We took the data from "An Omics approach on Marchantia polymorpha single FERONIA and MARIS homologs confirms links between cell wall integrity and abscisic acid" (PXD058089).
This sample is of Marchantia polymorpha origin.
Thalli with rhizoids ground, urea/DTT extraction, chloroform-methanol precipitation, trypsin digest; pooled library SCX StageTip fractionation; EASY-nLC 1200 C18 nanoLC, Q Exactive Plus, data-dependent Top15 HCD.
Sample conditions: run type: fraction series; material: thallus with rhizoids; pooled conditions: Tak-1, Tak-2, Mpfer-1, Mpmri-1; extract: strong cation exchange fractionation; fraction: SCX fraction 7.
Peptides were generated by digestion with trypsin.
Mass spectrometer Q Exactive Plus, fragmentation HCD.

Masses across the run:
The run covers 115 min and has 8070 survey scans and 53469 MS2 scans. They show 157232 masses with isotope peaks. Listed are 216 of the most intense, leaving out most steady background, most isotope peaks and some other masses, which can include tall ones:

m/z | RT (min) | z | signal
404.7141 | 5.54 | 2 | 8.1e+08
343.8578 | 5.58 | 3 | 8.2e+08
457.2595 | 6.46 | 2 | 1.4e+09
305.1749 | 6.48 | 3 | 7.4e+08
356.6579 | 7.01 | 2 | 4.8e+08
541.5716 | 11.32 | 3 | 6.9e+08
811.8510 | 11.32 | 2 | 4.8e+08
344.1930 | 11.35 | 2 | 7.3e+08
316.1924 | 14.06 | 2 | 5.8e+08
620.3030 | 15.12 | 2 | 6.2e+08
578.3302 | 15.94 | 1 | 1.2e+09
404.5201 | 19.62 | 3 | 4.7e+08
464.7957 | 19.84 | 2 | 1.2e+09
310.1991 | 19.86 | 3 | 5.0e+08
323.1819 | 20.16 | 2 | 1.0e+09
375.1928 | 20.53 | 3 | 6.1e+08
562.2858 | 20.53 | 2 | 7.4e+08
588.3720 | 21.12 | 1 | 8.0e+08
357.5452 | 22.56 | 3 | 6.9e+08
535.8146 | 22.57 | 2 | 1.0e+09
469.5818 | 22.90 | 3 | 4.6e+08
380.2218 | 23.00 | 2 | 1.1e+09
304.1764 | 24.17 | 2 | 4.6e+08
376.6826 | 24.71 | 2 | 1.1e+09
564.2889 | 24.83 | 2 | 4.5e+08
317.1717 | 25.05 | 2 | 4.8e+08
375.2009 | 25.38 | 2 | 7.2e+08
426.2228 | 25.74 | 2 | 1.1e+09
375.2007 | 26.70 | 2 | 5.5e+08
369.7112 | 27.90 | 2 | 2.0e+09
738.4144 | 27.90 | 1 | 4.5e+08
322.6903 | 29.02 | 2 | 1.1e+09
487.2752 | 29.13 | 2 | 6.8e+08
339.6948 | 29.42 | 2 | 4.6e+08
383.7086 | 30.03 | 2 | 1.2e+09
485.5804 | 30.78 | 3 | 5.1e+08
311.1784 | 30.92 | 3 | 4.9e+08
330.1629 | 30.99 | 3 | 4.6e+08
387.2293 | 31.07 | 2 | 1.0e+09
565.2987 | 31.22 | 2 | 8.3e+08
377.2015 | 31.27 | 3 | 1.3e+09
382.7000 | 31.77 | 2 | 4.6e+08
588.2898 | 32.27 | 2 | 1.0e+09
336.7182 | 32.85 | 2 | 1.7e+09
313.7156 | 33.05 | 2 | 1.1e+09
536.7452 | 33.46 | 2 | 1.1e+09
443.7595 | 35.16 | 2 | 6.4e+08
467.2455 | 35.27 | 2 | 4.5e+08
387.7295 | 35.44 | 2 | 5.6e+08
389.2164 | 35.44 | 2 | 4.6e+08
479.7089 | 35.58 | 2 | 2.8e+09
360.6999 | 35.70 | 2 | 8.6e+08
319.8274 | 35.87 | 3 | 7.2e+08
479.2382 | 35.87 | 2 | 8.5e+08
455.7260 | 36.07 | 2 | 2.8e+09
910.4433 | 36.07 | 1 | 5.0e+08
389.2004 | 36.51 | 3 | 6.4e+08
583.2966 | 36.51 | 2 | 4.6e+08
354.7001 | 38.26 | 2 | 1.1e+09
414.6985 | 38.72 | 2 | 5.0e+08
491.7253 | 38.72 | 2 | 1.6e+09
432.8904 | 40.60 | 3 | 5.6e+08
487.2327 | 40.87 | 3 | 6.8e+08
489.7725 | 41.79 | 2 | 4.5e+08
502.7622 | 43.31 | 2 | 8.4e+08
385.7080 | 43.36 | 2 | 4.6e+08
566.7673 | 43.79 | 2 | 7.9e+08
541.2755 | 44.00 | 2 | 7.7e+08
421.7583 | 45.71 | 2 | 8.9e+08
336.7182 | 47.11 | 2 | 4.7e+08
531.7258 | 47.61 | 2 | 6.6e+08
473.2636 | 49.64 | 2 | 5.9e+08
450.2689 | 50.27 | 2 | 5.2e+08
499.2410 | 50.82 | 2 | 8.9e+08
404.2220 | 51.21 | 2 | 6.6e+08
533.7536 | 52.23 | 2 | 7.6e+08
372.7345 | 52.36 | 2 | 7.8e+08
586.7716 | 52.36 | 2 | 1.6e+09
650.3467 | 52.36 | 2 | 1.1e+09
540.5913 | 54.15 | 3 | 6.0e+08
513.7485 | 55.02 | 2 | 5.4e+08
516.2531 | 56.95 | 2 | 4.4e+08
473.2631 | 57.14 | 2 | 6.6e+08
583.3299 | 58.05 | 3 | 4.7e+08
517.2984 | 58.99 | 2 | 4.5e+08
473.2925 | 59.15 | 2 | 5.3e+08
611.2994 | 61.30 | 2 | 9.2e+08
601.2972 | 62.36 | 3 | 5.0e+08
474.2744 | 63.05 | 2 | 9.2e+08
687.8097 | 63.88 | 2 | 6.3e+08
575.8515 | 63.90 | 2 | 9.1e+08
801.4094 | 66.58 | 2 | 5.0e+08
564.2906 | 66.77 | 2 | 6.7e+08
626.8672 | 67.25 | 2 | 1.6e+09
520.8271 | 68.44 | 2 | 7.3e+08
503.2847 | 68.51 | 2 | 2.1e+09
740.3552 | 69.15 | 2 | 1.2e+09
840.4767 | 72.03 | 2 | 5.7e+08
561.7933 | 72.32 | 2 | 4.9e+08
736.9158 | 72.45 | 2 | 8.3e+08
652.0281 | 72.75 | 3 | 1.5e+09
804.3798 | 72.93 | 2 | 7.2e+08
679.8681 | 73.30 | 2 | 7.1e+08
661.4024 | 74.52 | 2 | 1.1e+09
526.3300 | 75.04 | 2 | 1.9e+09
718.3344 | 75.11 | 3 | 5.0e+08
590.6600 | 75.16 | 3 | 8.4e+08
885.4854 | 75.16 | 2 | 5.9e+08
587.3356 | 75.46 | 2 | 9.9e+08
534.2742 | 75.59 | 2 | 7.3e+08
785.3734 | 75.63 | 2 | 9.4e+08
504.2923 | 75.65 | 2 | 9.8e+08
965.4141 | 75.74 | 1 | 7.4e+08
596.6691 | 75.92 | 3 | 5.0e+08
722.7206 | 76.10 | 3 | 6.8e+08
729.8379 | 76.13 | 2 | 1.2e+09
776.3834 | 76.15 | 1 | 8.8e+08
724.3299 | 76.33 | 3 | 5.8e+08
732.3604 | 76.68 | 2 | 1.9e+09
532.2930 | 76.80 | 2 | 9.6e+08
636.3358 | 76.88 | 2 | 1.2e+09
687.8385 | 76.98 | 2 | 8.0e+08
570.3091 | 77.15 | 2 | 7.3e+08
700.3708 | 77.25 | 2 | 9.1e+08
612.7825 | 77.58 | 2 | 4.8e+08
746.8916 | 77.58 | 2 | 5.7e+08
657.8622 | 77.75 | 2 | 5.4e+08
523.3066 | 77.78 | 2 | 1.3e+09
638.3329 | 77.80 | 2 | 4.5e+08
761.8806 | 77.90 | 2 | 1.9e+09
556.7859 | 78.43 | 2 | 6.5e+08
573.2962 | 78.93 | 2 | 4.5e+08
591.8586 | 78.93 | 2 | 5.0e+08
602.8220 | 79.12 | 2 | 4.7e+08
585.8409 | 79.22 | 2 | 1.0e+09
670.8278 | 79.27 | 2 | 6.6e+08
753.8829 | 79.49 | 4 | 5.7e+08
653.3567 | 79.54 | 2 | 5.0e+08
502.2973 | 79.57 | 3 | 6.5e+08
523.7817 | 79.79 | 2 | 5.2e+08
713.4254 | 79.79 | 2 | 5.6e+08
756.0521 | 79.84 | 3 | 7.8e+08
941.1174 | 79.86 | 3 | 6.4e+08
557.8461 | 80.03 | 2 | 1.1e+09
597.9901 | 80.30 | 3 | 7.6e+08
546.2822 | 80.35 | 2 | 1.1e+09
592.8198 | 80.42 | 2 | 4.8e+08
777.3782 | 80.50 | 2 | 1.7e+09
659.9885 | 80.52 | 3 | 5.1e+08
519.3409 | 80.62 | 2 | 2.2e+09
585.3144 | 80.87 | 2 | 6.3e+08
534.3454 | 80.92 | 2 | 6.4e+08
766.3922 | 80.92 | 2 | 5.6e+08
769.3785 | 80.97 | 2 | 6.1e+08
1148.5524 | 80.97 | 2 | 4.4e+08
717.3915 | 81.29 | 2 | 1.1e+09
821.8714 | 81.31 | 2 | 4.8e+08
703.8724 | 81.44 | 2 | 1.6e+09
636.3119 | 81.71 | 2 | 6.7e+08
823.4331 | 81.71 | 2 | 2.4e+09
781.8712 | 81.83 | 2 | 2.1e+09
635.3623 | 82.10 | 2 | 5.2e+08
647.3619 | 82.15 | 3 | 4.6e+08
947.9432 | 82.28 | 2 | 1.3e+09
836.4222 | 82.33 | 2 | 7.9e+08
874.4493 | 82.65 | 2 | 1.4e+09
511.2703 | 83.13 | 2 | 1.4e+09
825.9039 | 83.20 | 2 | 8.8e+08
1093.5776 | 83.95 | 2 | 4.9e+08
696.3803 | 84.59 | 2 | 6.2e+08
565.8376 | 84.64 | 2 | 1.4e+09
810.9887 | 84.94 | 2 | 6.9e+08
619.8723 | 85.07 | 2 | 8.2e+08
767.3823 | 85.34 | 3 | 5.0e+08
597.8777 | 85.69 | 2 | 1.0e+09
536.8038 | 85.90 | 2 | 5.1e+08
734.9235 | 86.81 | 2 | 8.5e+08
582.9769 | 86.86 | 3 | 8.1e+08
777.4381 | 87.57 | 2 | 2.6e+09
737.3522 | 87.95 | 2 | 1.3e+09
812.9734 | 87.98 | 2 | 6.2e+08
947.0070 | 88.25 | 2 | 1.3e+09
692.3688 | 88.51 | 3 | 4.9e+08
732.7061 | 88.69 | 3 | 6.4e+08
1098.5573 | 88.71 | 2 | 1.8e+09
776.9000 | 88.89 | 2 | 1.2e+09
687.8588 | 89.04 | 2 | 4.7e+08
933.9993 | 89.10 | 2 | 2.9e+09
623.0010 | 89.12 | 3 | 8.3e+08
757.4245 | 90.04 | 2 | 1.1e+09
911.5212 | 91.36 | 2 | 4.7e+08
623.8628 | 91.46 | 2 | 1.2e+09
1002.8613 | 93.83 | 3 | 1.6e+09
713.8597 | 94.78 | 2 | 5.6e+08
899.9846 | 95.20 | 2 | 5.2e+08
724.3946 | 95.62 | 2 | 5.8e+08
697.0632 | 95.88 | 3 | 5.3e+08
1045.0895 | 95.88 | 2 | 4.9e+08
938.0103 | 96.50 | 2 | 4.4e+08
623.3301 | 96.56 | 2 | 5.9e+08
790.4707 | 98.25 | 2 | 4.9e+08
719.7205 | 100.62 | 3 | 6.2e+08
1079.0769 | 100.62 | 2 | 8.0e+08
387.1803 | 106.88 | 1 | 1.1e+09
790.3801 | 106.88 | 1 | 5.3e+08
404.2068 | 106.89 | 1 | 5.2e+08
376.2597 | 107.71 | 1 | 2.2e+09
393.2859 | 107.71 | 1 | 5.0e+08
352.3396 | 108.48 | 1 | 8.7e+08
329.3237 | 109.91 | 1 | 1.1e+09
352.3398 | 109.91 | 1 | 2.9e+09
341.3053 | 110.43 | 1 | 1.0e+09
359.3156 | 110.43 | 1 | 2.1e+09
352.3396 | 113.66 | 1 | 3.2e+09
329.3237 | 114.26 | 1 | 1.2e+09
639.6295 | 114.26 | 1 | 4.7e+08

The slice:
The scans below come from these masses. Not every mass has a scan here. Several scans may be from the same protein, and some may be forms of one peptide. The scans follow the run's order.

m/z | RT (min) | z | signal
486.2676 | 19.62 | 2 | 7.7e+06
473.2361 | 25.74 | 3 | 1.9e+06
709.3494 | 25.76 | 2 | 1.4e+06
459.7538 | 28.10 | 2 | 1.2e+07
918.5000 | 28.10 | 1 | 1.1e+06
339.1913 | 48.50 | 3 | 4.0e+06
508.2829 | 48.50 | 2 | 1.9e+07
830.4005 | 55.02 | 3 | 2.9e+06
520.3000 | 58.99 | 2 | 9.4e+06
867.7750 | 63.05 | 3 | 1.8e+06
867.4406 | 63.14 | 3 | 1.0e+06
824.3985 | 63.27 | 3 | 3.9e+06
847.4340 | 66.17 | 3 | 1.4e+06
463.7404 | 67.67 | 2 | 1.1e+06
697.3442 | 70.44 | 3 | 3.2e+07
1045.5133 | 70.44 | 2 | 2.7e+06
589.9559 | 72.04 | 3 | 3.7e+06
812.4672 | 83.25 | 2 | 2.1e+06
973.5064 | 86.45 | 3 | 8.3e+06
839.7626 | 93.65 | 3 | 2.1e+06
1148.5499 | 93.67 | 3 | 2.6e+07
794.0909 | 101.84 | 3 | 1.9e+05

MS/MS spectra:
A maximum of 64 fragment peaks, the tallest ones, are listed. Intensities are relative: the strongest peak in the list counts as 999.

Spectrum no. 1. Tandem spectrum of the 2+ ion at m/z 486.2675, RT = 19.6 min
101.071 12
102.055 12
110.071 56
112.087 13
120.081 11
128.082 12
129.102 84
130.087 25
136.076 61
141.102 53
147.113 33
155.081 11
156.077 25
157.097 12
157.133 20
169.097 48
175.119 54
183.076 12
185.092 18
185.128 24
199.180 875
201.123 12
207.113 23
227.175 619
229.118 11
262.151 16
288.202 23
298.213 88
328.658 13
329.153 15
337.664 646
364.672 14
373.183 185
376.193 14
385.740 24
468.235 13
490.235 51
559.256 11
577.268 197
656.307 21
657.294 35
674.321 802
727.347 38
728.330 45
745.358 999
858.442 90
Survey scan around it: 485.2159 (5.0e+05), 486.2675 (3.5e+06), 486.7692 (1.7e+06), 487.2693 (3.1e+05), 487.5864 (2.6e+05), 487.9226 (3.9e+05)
Candidate: IIAPSNNSR
ID confidence: 99%
Source protein: Fe2OG dioxygenase domain-containing protein (Mp_6g01130, A0AAF6BMA5)
Ion assignments: 112.087 -> R-NH3 immonium, 141.102 -> AP-CO internal, 157.097 -> PS-CO internal, 157.133 -> IA-CO internal, 169.097 -> AP internal, 175.119 -> y1, 185.092 -> PS internal, 185.128 -> IA internal, 199.180 -> a2, 227.175 -> b2, 262.151 -> y2, 298.213 -> b3, 328.658 -> y6-H2O^2, 329.153 -> y6-NH3^2, 337.664 -> y6^2, 364.672 -> y7-NH3^2, 373.183 -> y7^2, 376.193 -> y3, 490.235 -> y4, 559.256 -> y5-H2O, 577.268 -> y5, 656.307 -> y6-H2O, 657.294 -> y6-NH3, 674.321 -> y6, 727.347 -> y7-H2O, 728.330 -> y7-NH3, 745.358 -> y7, 858.442 -> y8

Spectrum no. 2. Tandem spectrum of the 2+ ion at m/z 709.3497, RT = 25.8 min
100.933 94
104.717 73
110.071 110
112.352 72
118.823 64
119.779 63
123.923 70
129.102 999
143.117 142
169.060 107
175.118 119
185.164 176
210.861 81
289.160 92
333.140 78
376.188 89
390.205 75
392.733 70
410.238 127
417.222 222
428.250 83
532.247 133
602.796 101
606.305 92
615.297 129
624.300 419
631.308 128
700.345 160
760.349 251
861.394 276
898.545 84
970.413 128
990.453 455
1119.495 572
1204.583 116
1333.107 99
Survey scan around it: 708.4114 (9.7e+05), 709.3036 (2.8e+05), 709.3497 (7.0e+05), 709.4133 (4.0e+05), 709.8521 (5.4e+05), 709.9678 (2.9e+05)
Candidate: GLKEETEVDQNR
ID confidence: 99%
Source protein: Uncharacterized protein (AXG93_4905s1130, A0A176VJ22)
Ion assignments: 143.117 -> a2, 175.118 -> y1, 289.160 -> y2, 410.238 -> b4-H2O, 417.222 -> y3, 428.250 -> b4, 532.247 -> y4, 615.297 -> y10-H2O^2, 624.300 -> y10^2, 631.308 -> y5, 700.345 -> prec-H2O^2, 760.349 -> y6, 861.394 -> y7, 990.453 -> y8, 1119.495 -> y9

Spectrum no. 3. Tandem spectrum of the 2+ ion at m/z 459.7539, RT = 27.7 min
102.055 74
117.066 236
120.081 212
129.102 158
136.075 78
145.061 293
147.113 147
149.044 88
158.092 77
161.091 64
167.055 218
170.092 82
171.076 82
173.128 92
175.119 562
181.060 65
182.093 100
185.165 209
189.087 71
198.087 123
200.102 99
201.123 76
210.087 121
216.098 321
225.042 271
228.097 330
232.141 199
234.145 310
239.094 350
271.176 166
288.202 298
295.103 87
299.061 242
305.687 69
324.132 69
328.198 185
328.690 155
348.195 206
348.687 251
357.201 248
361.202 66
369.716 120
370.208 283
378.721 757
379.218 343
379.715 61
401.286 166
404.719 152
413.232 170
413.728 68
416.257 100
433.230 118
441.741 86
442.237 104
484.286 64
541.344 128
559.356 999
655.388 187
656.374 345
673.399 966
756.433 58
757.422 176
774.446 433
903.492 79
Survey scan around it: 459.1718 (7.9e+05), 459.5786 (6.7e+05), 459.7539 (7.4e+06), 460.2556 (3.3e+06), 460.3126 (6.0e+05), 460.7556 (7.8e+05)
Candidate: GSTNTGLLR
ID confidence: 95%
Source protein: NAD(P)H dehydrogenase (quinone) (Mp_5g24370, A0AAF6BLT0)
Ion assignments: 117.066 -> a2, 145.061 -> b2, 158.092 -> y1-NH3, 161.091 -> ST-CO internal, 171.076 -> ST-H2O internal, 175.119 -> y1, 189.087 -> ST internal, 198.087 -> TN-H2O internal, 216.098 -> TN internal, 228.097 -> b3-H2O, 271.176 -> y2-NH3, 288.202 -> y2, 328.198 -> y6-H2O^2, 328.690 -> y6-NH3^2, 378.721 -> y7-H2O^2, 379.218 -> y7-NH3^2, 401.286 -> y3, 541.344 -> y5-H2O, 559.356 -> y5, 655.388 -> y6-H2O, 656.374 -> y6-NH3, 673.399 -> y6, 756.433 -> y7-H2O, 757.422 -> y7-NH3, 774.446 -> y7

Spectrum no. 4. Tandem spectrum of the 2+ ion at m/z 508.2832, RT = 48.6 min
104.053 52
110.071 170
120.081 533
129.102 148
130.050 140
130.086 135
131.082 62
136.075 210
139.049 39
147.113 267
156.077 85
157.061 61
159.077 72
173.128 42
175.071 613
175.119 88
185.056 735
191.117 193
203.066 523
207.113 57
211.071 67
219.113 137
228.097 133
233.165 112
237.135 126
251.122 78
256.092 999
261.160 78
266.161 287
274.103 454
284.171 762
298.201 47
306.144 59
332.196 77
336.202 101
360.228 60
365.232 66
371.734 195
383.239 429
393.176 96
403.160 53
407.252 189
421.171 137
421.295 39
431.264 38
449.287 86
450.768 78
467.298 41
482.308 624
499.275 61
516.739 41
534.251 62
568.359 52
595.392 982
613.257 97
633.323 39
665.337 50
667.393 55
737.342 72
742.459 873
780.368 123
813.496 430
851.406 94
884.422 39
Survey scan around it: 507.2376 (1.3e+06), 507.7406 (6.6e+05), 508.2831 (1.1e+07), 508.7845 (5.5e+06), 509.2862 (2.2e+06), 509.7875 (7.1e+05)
Candidate: DSAFLVVHK
ID confidence: 99%
Source protein: Translocon-associated protein subunit beta (AXG93_2278s1510, A0A176WHL1)
Ion assignments: 110.071 -> H immonium, 120.081 -> F immonium, 129.102 -> y1-H2O, 130.086 -> y1-NH3, 131.082 -> SA-CO internal, 147.113 -> y1, 159.077 -> SA internal, 175.071 -> a2, 185.056 -> b2-H2O, 191.117 -> AF-CO internal, 203.066 -> b2, 219.113 -> AF internal, 233.165 -> FL-CO internal, 237.135 -> VH internal, 256.092 -> b3-H2O, 261.160 -> FL internal, 266.161 -> y2-H2O, 274.103 -> b3, 284.171 -> y2, 298.201 -> y5^2, 306.144 -> SAF internal, 332.196 -> AFL internal, 336.202 -> VVH internal, 360.228 -> FLV internal, 365.232 -> y3-H2O, 371.734 -> y6^2, 383.239 -> y3, 393.176 -> a4, 403.160 -> b4-H2O, 407.252 -> y7^2, 421.171 -> b4, 431.264 -> AFLV internal, 449.287 -> LVVH internal, 450.768 -> y8^2, 482.308 -> y4, 499.275 -> prec-H2O^2, 534.251 -> b5, 595.392 -> y5, 633.323 -> b6, 742.459 -> y6, 813.496 -> y7

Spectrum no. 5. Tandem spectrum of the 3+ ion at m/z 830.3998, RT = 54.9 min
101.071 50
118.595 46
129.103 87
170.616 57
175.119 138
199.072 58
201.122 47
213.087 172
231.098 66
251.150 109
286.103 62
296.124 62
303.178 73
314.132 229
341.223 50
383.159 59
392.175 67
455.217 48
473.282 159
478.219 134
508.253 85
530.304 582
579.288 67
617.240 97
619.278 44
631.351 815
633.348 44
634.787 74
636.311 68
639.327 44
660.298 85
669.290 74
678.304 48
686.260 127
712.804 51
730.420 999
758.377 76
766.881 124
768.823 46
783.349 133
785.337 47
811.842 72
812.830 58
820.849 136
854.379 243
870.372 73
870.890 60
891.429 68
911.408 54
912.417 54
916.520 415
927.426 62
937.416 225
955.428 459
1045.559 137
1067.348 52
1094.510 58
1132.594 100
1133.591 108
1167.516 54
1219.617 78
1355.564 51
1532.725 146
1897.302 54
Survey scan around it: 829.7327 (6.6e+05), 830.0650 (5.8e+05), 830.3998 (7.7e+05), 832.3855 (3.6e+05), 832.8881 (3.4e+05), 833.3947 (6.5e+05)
Candidate: LHEQAGM(ox)ATPDTSSESVVTGGLQR isolated at M+2
ID confidence: 99%
Source protein: Class III HD-Zip protein (Mp_1g24140, A0AAF6ATQ5)
Ion assignments: 101.071 -> Q immonium, 175.119 -> y1, 201.122 -> VT internal, 213.087 -> PD internal, 251.150 -> b2, 296.124 -> TPD-H2O internal, 303.178 -> y2, 314.132 -> TPD internal, 392.175 -> b7^2, 473.282 -> y4, 478.219 -> b9^2, 508.253 -> b4, 530.304 -> y5, 579.288 -> b5, 617.240 -> PDTSSE internal, 619.278 -> b6-NH3, 631.351 -> y6, 634.787 -> b12^2, 636.311 -> b6, 669.290 -> b13-H2O^2, 678.304 -> b13^2, 712.804 -> b14-H2O^2, 730.420 -> y7, 766.881 -> y15^2, 783.349 -> b7, 820.849 -> b16-H2O^2, 854.379 -> b8, 870.372 -> b17-H2O^2, 891.429 -> b9-CH4SO, 916.520 -> y9, 937.416 -> b9-H2O, 955.428 -> b9, 1045.559 -> y10, 1132.594 -> y11, 1133.591 -> y11 isotope, 1167.516 -> b11, 1219.617 -> y12

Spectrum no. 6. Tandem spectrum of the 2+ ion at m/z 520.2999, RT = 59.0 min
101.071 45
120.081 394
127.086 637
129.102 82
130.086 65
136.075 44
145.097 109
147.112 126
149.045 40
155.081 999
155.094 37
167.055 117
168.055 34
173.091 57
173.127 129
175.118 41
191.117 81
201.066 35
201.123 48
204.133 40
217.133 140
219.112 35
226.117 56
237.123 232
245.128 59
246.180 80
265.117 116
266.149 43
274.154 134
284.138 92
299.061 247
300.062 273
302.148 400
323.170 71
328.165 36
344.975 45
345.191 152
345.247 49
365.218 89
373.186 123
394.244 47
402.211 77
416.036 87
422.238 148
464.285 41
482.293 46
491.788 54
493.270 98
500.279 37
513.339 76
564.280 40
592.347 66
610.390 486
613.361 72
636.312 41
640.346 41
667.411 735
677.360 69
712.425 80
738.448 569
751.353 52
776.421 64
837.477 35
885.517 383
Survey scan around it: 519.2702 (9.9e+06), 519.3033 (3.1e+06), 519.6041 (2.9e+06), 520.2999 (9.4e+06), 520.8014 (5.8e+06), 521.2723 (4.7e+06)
Candidate: GPFAGPPAVVK
ID confidence: 99%
Source protein: Translocon-associated protein subunit beta (AXG93_2278s1510, A0A176WHL1)
Ion assignments: 120.081 -> F immonium, 127.086 -> a2, 129.102 -> y1-H2O, 130.086 -> y1-NH3, 147.112 -> y1, 155.081 -> b2, 191.117 -> FA-CO internal, 217.133 -> PF-CO internal, 219.112 -> FA internal, 226.117 -> AGP internal, 245.128 -> PF internal, 246.180 -> y2, 266.149 -> PPA internal, 274.154 -> a3, 284.138 -> b3-H2O, 302.148 -> b3, 323.170 -> AGPP internal, 345.191 -> a4, 345.247 -> y3, 365.218 -> PPAV internal, 373.186 -> b4, 464.285 -> PPAVV internal, 491.788 -> y10^2, 513.339 -> y5, 610.390 -> y6, 667.411 -> y7, 738.448 -> y8, 885.517 -> y9

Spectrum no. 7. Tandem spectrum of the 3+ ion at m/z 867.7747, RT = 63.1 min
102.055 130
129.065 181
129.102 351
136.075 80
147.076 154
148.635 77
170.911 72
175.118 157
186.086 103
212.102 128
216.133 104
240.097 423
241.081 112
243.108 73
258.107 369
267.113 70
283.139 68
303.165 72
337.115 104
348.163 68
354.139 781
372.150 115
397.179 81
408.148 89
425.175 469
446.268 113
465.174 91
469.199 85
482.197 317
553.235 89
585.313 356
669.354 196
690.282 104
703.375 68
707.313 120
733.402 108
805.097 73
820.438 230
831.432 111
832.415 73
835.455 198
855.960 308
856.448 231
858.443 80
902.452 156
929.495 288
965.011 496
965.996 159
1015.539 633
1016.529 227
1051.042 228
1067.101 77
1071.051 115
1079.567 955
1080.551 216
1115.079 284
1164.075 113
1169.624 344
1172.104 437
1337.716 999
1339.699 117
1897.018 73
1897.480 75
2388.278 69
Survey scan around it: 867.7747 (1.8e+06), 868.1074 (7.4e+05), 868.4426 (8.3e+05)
Candidate: EQNAGATAFASSKPAPGLAQQEGTLR isolated at M+1
ID confidence: 99%
Source protein: Uncharacterized protein (AXG93_4905s1130, A0A176VJ22)
Ion assignments: 102.055 -> a1, 129.065 -> AG internal, 175.118 -> y1, 186.086 -> NA internal, 216.133 -> SK internal, 240.097 -> b2-H2O, 241.081 -> b2-NH3, 243.108 -> QN internal, 258.107 -> b2, 303.165 -> SSK internal, 354.139 -> b3-H2O, 372.150 -> b3, 425.175 -> b4-H2O, 446.268 -> y4, 482.197 -> b5-H2O, 553.235 -> b6-H2O, 585.313 -> y11^2, 669.354 -> y13^2, 703.375 -> y6, 733.402 -> y14^2, 820.438 -> y16^2, 831.432 -> y7, 855.960 -> y17^2, 902.452 -> y8, 929.495 -> y18^2, 965.011 -> y19^2, 1015.539 -> y9, 1051.042 -> y21^2, 1071.051 -> y22-NH3^2, 1079.567 -> y22^2, 1115.079 -> y23^2, 1169.624 -> y11, 1172.104 -> y24^2, 1337.716 -> y13

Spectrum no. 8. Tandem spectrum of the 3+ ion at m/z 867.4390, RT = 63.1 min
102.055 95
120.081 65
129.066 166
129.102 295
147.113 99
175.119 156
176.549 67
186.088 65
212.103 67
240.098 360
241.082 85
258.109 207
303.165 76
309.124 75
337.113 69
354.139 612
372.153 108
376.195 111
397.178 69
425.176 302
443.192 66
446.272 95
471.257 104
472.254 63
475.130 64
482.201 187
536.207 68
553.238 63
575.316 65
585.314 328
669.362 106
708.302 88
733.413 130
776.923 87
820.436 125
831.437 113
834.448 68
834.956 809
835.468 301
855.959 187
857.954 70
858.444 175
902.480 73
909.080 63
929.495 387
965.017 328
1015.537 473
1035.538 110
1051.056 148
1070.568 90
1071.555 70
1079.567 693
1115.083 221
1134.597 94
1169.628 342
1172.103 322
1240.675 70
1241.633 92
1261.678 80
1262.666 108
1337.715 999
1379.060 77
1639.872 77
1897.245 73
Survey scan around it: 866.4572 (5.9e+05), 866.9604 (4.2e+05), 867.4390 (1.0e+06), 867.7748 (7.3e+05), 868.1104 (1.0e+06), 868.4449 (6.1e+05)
Candidate: EQNAGATAFASSKPAPGLAQQEGTLR
ID confidence: 99%
Source protein: Uncharacterized protein (AXG93_4905s1130, A0A176VJ22)
Ion assignments: 102.055 -> a1, 120.081 -> F immonium, 129.066 -> AG internal, 175.119 -> y1, 186.088 -> NA internal, 240.098 -> b2-H2O, 241.082 -> b2-NH3, 258.109 -> b2, 303.165 -> SSK internal, 354.139 -> b3-H2O, 372.153 -> b3, 425.176 -> b4-H2O, 443.192 -> b4, 446.272 -> y4, 482.201 -> b5-H2O, 553.238 -> b6-H2O, 575.316 -> y5, 585.314 -> y11^2, 669.362 -> y13^2, 733.413 -> y14^2, 776.923 -> y15^2, 820.436 -> y16^2, 831.437 -> y7, 855.959 -> y17^2, 902.480 -> y8, 929.495 -> y18^2, 965.017 -> y19^2, 1015.537 -> y9, 1051.056 -> y21^2, 1070.568 -> y22-H2O^2, 1079.567 -> y22^2, 1115.083 -> y23^2, 1169.628 -> y11, 1172.103 -> y24^2, 1240.675 -> y12, 1337.715 -> y13, 1639.872 -> y16

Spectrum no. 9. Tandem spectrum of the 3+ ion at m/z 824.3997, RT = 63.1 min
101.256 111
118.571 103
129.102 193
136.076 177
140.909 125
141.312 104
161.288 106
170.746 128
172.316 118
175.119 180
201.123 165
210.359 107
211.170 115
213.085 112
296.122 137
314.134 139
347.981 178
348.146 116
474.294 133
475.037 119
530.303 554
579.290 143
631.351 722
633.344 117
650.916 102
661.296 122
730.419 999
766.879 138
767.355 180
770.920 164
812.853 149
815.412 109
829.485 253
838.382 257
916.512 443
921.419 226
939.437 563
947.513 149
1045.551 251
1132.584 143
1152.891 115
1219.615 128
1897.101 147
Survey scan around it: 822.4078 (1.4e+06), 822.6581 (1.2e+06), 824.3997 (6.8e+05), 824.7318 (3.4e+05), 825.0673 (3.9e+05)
Candidate: LHEQAGMATPDTSSESVVTGGLQR
ID confidence: 99%
Source protein: Class III HD-Zip protein (Mp_1g24140, A0AAF6ATQ5)
Ion assignments: 175.119 -> y1, 201.123 -> VT internal, 213.085 -> PD internal, 296.122 -> TPD-H2O internal, 314.134 -> TPD internal, 530.303 -> y5, 579.290 -> b5, 631.351 -> y6, 661.296 -> b13-H2O^2, 730.419 -> y7, 766.879 -> y15^2, 767.355 -> b7, 812.853 -> b16-H2O^2, 829.485 -> y8, 838.382 -> b8, 916.512 -> y9, 921.419 -> b9-H2O, 939.437 -> b9, 1045.551 -> y10, 1132.584 -> y11, 1219.615 -> y12

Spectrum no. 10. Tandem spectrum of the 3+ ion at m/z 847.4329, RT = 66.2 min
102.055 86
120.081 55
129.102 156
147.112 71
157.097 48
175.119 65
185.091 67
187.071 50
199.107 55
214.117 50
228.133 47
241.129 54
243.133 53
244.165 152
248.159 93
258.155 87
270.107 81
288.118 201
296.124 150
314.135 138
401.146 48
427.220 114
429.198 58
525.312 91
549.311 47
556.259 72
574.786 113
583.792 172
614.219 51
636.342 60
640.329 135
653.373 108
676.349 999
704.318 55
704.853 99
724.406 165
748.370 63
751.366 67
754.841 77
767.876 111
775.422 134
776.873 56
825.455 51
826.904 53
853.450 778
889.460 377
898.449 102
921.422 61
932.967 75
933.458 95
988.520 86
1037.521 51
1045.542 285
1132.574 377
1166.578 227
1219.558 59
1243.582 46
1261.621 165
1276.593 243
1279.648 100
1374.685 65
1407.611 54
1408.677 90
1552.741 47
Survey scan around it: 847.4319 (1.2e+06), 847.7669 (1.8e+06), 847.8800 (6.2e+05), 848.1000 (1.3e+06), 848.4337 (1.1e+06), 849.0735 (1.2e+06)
Candidate: TRPAVGAAEPSELESGVNVPTTETK
ID confidence: 99%
Source protein: Ureide permease (Mp_1g00600, A0AAF6AK02)
Ion assignments: 102.055 -> E immonium, 129.102 -> y1-H2O, 147.112 -> y1, 157.097 -> VG internal, 185.091 -> PS internal, 199.107 -> PT internal, 214.117 -> VN internal, 228.133 -> AVG internal, 241.129 -> b2-NH3, 243.133 -> EL internal, 248.159 -> y2, 258.155 -> b2, 296.124 -> EPS-H2O internal, 314.135 -> EPS internal, 427.220 -> b9^2, 429.198 -> PTTE internal, 525.312 -> b5, 556.259 -> PSELE internal, 574.786 -> b12-H2O^2, 583.792 -> b12^2, 636.342 -> b7-NH3, 640.329 -> b13^2, 653.373 -> b7, 676.349 -> y6, 704.853 -> b14^2, 724.406 -> b8, 748.370 -> b15^2, 767.876 -> b16-H2O^2, 775.422 -> y7, 776.873 -> b16^2, 825.455 -> a9, 853.450 -> b9, 889.460 -> y8, 932.967 -> b19^2, 933.458 -> b10-NH3, 988.520 -> y9, 1037.521 -> b11, 1045.542 -> y10, 1132.574 -> y11, 1166.578 -> b12, 1261.621 -> y12, 1279.648 -> b13, 1374.685 -> y13, 1408.677 -> b14, 1552.741 -> b16

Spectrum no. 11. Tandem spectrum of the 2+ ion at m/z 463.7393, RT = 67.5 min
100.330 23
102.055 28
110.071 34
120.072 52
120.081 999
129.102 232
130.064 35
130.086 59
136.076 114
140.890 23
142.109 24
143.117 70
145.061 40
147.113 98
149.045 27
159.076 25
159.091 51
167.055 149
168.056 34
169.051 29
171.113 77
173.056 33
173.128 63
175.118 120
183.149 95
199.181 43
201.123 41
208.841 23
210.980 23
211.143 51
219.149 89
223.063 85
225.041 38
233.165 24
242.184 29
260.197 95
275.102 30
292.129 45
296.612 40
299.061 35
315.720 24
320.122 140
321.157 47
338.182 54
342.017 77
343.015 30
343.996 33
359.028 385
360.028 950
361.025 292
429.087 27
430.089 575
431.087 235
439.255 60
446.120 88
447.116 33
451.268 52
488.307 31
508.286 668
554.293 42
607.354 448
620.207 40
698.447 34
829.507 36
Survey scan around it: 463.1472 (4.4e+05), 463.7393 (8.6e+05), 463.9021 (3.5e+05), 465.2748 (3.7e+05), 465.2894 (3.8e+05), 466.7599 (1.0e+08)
Candidate: DGFVGLYR
ID confidence: 99%
Source protein: Uncharacterized protein (AXG93_473s1020, A0A176W3N9)
Ion assignments: 120.081 -> F immonium, 136.076 -> Y immonium, 145.061 -> a2, 173.056 -> b2, 175.118 -> y1, 292.129 -> a3, 320.122 -> b3, 321.157 -> y2-NH3, 338.182 -> y2, 451.268 -> y3, 508.286 -> y4, 607.354 -> y5

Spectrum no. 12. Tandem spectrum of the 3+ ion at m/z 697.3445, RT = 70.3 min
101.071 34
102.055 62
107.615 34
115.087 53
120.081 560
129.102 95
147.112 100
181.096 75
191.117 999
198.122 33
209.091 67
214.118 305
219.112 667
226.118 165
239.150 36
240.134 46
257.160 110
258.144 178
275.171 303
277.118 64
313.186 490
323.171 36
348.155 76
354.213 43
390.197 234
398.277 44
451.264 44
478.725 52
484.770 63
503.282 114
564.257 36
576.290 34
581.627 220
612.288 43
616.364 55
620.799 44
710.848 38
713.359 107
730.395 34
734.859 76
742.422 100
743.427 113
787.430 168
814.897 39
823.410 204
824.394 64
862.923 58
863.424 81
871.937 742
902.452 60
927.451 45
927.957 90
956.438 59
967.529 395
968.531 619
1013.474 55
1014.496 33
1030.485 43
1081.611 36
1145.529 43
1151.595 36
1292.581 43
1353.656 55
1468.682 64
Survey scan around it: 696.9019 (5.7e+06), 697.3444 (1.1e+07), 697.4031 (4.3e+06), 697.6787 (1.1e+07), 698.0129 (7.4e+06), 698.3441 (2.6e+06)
Candidate: AFEPPQKFDQDGNLIDQK
ID confidence: 99%
Source protein: NAD(P)H dehydrogenase (quinone) (Mp_5g24370, A0AAF6BLT0)
Ion assignments: 101.071 -> Q immonium, 102.055 -> E immonium, 120.081 -> F immonium, 129.102 -> y1-H2O, 147.112 -> y1, 191.117 -> a2, 198.122 -> PQ-CO internal, 219.112 -> b2, 226.118 -> PQ internal, 257.160 -> y2-H2O, 258.144 -> y2-NH3, 275.171 -> y2, 277.118 -> FE internal, 323.171 -> PPQ internal, 348.155 -> b3, 354.213 -> PQK internal, 390.197 -> y3, 451.264 -> PPQK internal, 503.282 -> y4, 581.627 -> y15^3, 616.364 -> y5, 710.848 -> y12^2, 713.359 -> PPQKFD internal, 787.430 -> y7, 814.897 -> y14-NH3^2, 823.410 -> y14^2, 863.424 -> y15-NH3^2, 871.937 -> y15^2, 902.452 -> y8, 927.451 -> y16-H2O^2, 927.957 -> y16-H2O^2 isotope

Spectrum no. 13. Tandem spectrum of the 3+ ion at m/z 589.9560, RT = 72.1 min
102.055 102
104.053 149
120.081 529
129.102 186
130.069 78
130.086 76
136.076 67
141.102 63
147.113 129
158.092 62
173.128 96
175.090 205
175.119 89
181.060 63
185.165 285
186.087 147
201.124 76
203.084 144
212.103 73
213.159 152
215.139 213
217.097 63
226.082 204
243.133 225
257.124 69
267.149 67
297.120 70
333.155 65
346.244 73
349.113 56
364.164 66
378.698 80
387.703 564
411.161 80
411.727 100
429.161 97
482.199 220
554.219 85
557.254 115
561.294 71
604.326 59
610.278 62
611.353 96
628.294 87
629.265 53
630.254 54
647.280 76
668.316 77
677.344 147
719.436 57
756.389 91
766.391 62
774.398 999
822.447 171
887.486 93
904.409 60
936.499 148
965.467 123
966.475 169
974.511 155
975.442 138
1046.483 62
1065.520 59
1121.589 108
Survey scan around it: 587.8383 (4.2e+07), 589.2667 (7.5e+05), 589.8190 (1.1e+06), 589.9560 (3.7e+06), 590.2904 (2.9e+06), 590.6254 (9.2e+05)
Candidate: ENANAFFSLPSEDKAK
ID confidence: 90%
Source protein: Fe2OG dioxygenase domain-containing protein (Mp_6g01130, A0AAF6BMA5)
Ion assignments: 102.055 -> a1, 120.081 -> F immonium, 129.102 -> y1-H2O, 130.086 -> y1-NH3, 147.113 -> y1, 158.092 -> NA-CO internal, 186.087 -> NA internal, 201.124 -> y2-NH3, 226.082 -> b2-H2O, 257.124 -> ANA internal, 297.120 -> b3-H2O, 333.155 -> NAF internal, 346.244 -> y3, 378.698 -> y7-H2O^2, 387.703 -> y7^2, 411.161 -> b4-H2O, 429.161 -> PSED internal, 482.199 -> b5-H2O, 557.254 -> PSEDK internal, 561.294 -> y10^2, 628.294 -> PSEDKA internal, 629.265 -> b6-H2O, 630.254 -> b6-NH3, 647.280 -> b6, 677.344 -> y6, 756.389 -> y7-H2O, 774.398 -> y7, 887.486 -> y8, 974.511 -> y9, 1121.589 -> y10

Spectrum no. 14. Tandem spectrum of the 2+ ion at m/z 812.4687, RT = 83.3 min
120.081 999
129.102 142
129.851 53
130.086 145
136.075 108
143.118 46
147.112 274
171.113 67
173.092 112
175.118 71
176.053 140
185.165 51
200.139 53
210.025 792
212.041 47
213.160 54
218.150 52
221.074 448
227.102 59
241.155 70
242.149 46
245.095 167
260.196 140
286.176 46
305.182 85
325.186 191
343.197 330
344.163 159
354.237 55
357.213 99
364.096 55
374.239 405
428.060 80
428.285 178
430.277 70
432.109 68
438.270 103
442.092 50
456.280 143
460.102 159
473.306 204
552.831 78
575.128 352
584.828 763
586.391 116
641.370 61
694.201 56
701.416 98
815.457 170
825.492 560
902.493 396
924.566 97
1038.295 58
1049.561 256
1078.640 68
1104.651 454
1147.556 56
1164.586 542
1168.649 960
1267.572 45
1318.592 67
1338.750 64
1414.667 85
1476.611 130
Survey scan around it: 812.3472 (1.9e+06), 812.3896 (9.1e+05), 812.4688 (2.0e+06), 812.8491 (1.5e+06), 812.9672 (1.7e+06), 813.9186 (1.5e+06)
Candidate: TALGLPM(ox)VPQAVGVVR
ID confidence: 99%
Source protein: Uncharacterized protein (AXG93_406s1660, A0A176VBD0)
Ion assignments: 173.092 -> b2, 175.118 -> y1, 242.149 -> ALG internal, 286.176 -> b3, 325.186 -> b4-H2O, 343.197 -> b4, 344.163 -> PM(ox)V internal, 428.285 -> a5, 430.277 -> y4, 438.270 -> b5-H2O, 456.280 -> b5, 552.831 -> y11-CH4SO^2, 584.828 -> y11^2, 641.370 -> y12^2, 825.492 -> y8, 924.566 -> y9, 1104.651 -> y11-CH4SO, 1168.649 -> y11, 1338.750 -> y13

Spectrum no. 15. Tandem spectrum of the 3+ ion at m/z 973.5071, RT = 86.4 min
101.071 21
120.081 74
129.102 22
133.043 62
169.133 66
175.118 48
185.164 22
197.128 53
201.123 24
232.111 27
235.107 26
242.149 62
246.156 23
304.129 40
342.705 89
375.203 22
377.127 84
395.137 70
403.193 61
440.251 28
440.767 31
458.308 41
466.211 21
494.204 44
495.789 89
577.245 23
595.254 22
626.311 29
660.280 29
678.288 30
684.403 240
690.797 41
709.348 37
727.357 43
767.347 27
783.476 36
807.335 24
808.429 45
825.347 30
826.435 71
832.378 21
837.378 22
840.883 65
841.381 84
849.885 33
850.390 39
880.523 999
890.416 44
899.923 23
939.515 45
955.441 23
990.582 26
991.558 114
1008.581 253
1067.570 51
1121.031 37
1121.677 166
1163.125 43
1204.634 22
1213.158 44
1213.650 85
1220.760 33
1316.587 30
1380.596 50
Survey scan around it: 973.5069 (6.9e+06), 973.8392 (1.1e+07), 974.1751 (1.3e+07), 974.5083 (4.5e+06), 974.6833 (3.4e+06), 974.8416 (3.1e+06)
Candidate: FSC(cam)VTTFEPVDKDATVIQPVPELVAR
ID confidence: 98%
Source protein: Fe2OG dioxygenase domain-containing protein (Mp_6g01130, A0AAF6BMA5)
Ion assignments: 101.071 -> Q immonium, 120.081 -> F immonium, 133.043 -> C(cam) immonium, 169.133 -> PV-CO internal, 175.118 -> y1, 197.128 -> PV internal, 201.123 -> VT internal, 235.107 -> b2, 242.149 -> IQ internal, 246.156 -> y2, 342.705 -> y6^2, 377.127 -> b3-H2O, 395.137 -> b3, 440.251 -> PVDK internal, 440.767 -> y8^2, 458.308 -> y4, 466.211 -> a4, 494.204 -> b4, 495.789 -> y9-H2O^2, 577.245 -> b5-H2O, 595.254 -> b5, 626.311 -> PVDKDA internal, 678.288 -> b6-H2O, 684.403 -> y6, 783.476 -> y7, 840.883 -> b15-H2O^2, 841.381 -> b15-NH3^2, 849.885 -> b15^2, 850.390 -> b15^2 isotope, 880.523 -> y8, 890.416 -> b16-H2O^2, 991.558 -> y9-NH3, 1008.581 -> y9, 1204.634 -> y22-NH3^2, 1213.158 -> y22^2, 1213.650 -> y22^2 isotope

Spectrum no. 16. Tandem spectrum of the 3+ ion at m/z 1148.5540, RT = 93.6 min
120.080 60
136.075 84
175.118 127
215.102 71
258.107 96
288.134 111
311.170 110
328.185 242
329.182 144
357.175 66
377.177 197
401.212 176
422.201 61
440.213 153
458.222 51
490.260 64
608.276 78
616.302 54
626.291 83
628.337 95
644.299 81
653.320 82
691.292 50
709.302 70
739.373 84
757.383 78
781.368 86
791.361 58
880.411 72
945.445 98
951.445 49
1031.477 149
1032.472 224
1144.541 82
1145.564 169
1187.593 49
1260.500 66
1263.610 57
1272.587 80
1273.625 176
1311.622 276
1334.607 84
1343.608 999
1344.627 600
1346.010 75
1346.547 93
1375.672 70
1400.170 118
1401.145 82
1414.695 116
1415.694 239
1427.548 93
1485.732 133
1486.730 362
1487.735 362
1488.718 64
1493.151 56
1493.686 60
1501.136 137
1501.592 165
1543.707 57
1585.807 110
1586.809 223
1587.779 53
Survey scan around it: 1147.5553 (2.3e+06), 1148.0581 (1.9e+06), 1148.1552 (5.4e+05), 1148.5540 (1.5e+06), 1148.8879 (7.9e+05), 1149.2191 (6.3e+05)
Candidate: no confident match
Several fragments fit a peptide of similar m/z: YTDESLVAAAQLSYQYISDR (2+), giving 175.118 -> y1, 377.177 -> y3, 490.260 -> y4, 709.302 -> b6, 1031.477 -> y8, 1414.695 -> y12, 1485.732 -> y13

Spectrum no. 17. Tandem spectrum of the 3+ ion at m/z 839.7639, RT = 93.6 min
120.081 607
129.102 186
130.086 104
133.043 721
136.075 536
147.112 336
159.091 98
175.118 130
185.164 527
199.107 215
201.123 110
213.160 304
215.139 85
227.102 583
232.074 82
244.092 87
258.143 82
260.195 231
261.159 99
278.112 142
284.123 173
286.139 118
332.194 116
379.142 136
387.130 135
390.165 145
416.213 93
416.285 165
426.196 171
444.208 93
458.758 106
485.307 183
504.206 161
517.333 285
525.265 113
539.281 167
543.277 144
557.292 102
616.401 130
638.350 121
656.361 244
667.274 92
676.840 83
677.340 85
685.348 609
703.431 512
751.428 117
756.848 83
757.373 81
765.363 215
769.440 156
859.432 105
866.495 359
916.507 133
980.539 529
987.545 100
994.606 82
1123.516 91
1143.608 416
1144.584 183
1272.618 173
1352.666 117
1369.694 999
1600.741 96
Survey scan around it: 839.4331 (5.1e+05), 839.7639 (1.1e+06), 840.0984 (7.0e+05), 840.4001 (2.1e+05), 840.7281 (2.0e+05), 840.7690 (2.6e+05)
Candidate: VLSADGILFAC(cam)PEYNYSVTGVLK isolated at M+1
ID confidence: 99%
Source protein: NAD(P)H dehydrogenase (quinone) (Mp_5g24370, A0AAF6BLT0)
Ion assignments: 120.081 -> F immonium, 129.102 -> y1-H2O, 130.086 -> y1-NH3, 133.043 -> C(cam) immonium, 136.075 -> Y immonium, 147.112 -> y1, 185.164 -> a2, 199.107 -> PE-CO internal, 201.123 -> LS internal, 213.160 -> b2, 227.102 -> PE internal, 232.074 -> AC(cam) internal, 244.092 -> ADG internal, 258.143 -> VTG internal, 260.195 -> y2, 261.159 -> LF internal, 278.112 -> YN internal, 286.139 -> DGI internal, 332.194 -> LFA internal, 379.142 -> FAC(cam) internal, 387.130 -> C(cam)PE internal, 390.165 -> PEY internal, 416.285 -> y4, 504.206 -> PEYN internal, 517.333 -> y5, 525.265 -> b6-H2O, 543.277 -> b6, 616.401 -> y6, 638.350 -> b7-H2O, 656.361 -> b7, 667.274 -> PEYNY internal, 676.840 -> y12-NH3^2, 677.340 -> y12-NH3^2 isotope, 685.348 -> y12^2, 703.431 -> y7, 751.428 -> b8-H2O, 756.848 -> y13-NH3^2, 765.363 -> y13^2, 769.440 -> b8, 866.495 -> y8, 916.507 -> b9, 980.539 -> y9, 987.545 -> b10, 1143.608 -> y10, 1352.666 -> y12-NH3, 1369.694 -> y12, 1600.741 -> y14

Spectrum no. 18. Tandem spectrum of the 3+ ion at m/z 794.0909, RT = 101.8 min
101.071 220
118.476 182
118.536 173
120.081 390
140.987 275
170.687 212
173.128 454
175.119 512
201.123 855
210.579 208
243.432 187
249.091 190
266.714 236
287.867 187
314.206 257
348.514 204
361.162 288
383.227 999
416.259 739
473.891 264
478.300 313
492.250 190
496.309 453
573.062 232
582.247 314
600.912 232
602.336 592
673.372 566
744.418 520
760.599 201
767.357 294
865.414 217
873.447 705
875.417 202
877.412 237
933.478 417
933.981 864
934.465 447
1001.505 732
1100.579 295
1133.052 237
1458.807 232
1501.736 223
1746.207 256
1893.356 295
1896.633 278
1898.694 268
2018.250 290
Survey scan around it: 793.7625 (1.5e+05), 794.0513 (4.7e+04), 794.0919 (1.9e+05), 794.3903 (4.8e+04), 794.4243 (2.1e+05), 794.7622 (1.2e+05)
Candidate: unassigned

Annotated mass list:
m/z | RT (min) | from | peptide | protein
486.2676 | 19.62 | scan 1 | IIAPSNNSR | Fe2OG dioxygenase domain-containing protein (A0AAF6BMA5)
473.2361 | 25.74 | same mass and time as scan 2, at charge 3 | GLKEETEVDQNR | Uncharacterized protein (A0A176VJ22)
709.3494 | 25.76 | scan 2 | GLKEETEVDQNR | Uncharacterized protein (A0A176VJ22)
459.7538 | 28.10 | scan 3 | GSTNTGLLR | NAD(P)H dehydrogenase (quinone) (A0AAF6BLT0)
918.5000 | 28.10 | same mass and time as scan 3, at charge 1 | GSTNTGLLR | NAD(P)H dehydrogenase (quinone) (A0AAF6BLT0)
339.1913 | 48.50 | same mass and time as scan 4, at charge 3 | DSAFLVVHK | Translocon-associated protein subunit beta (A0A176WHL1)
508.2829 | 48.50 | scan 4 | DSAFLVVHK | Translocon-associated protein subunit beta (A0A176WHL1)
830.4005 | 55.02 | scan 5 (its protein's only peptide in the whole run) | LHEQAGM(ox)ATPDTSSESVVTGGLQR isolated at M+2 | Class III HD-Zip protein (A0AAF6ATQ5) (rests on one peptide)
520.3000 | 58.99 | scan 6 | GPFAGPPAVVK | Translocon-associated protein subunit beta (A0A176WHL1)
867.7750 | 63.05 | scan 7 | EQNAGATAFASSKPAPGLAQQEGTLR isolated at M+1 | Uncharacterized protein (A0A176VJ22)
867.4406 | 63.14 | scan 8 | EQNAGATAFASSKPAPGLAQQEGTLR | Uncharacterized protein (A0A176VJ22)
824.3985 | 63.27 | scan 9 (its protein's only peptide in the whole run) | LHEQAGMATPDTSSESVVTGGLQR | Class III HD-Zip protein (A0AAF6ATQ5) (rests on one peptide)
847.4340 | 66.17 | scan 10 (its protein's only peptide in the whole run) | TRPAVGAAEPSELESGVNVPTTETK | Ureide permease (A0AAF6AK02) (rests on one peptide)
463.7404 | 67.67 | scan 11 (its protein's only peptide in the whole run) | DGFVGLYR | Uncharacterized protein (A0A176W3N9) (rests on one peptide)
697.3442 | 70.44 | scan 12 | AFEPPQKFDQDGNLIDQK | NAD(P)H dehydrogenase (quinone) (A0AAF6BLT0)
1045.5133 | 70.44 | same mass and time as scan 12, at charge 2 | AFEPPQKFDQDGNLIDQK | NAD(P)H dehydrogenase (quinone) (A0AAF6BLT0)
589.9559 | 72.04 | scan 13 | ENANAFFSLPSEDKAK | Fe2OG dioxygenase domain-containing protein (A0AAF6BMA5)
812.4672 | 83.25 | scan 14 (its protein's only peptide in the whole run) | TALGLPM(ox)VPQAVGVVR | Uncharacterized protein (A0A176VBD0) (rests on one peptide)
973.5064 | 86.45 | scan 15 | FSC(cam)VTTFEPVDKDATVIQPVPELVAR | Fe2OG dioxygenase domain-containing protein (A0AAF6BMA5)
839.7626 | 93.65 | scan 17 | VLSADGILFAC(cam)PEYNYSVTGVLK isolated at M+1 | NAD(P)H dehydrogenase (quinone) (A0AAF6BLT0)
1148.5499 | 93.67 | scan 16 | no label | -
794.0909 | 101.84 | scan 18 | no label | -

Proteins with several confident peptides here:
- Scans 1, 13 and 15: 3 peptides of Fe2OG dioxygenase domain-containing protein (Mp_6g01130, A0AAF6BMA5). These scans cover residues 101-116 and 300-334 of its 402 residues.
- Scans 2, 7 and 8: 2 peptides of Uncharacterized protein (AXG93_4905s1130, A0A176VJ22). These scans cover residues 301-326 and 330-341 of its 933 residues.
- Scans 3, 12 and 17: 3 peptides of NAD(P)H dehydrogenase (quinone) (Mp_5g24370, A0AAF6BLT0). These scans cover residues 119-127, 174-196 and 253-270 of its 291 residues.
- Scans 4 and 6: 2 peptides of Translocon-associated protein subunit beta (AXG93_2278s1510, A0A176WHL1). These scans cover residues 8-16 and 90-100 of its 216 residues.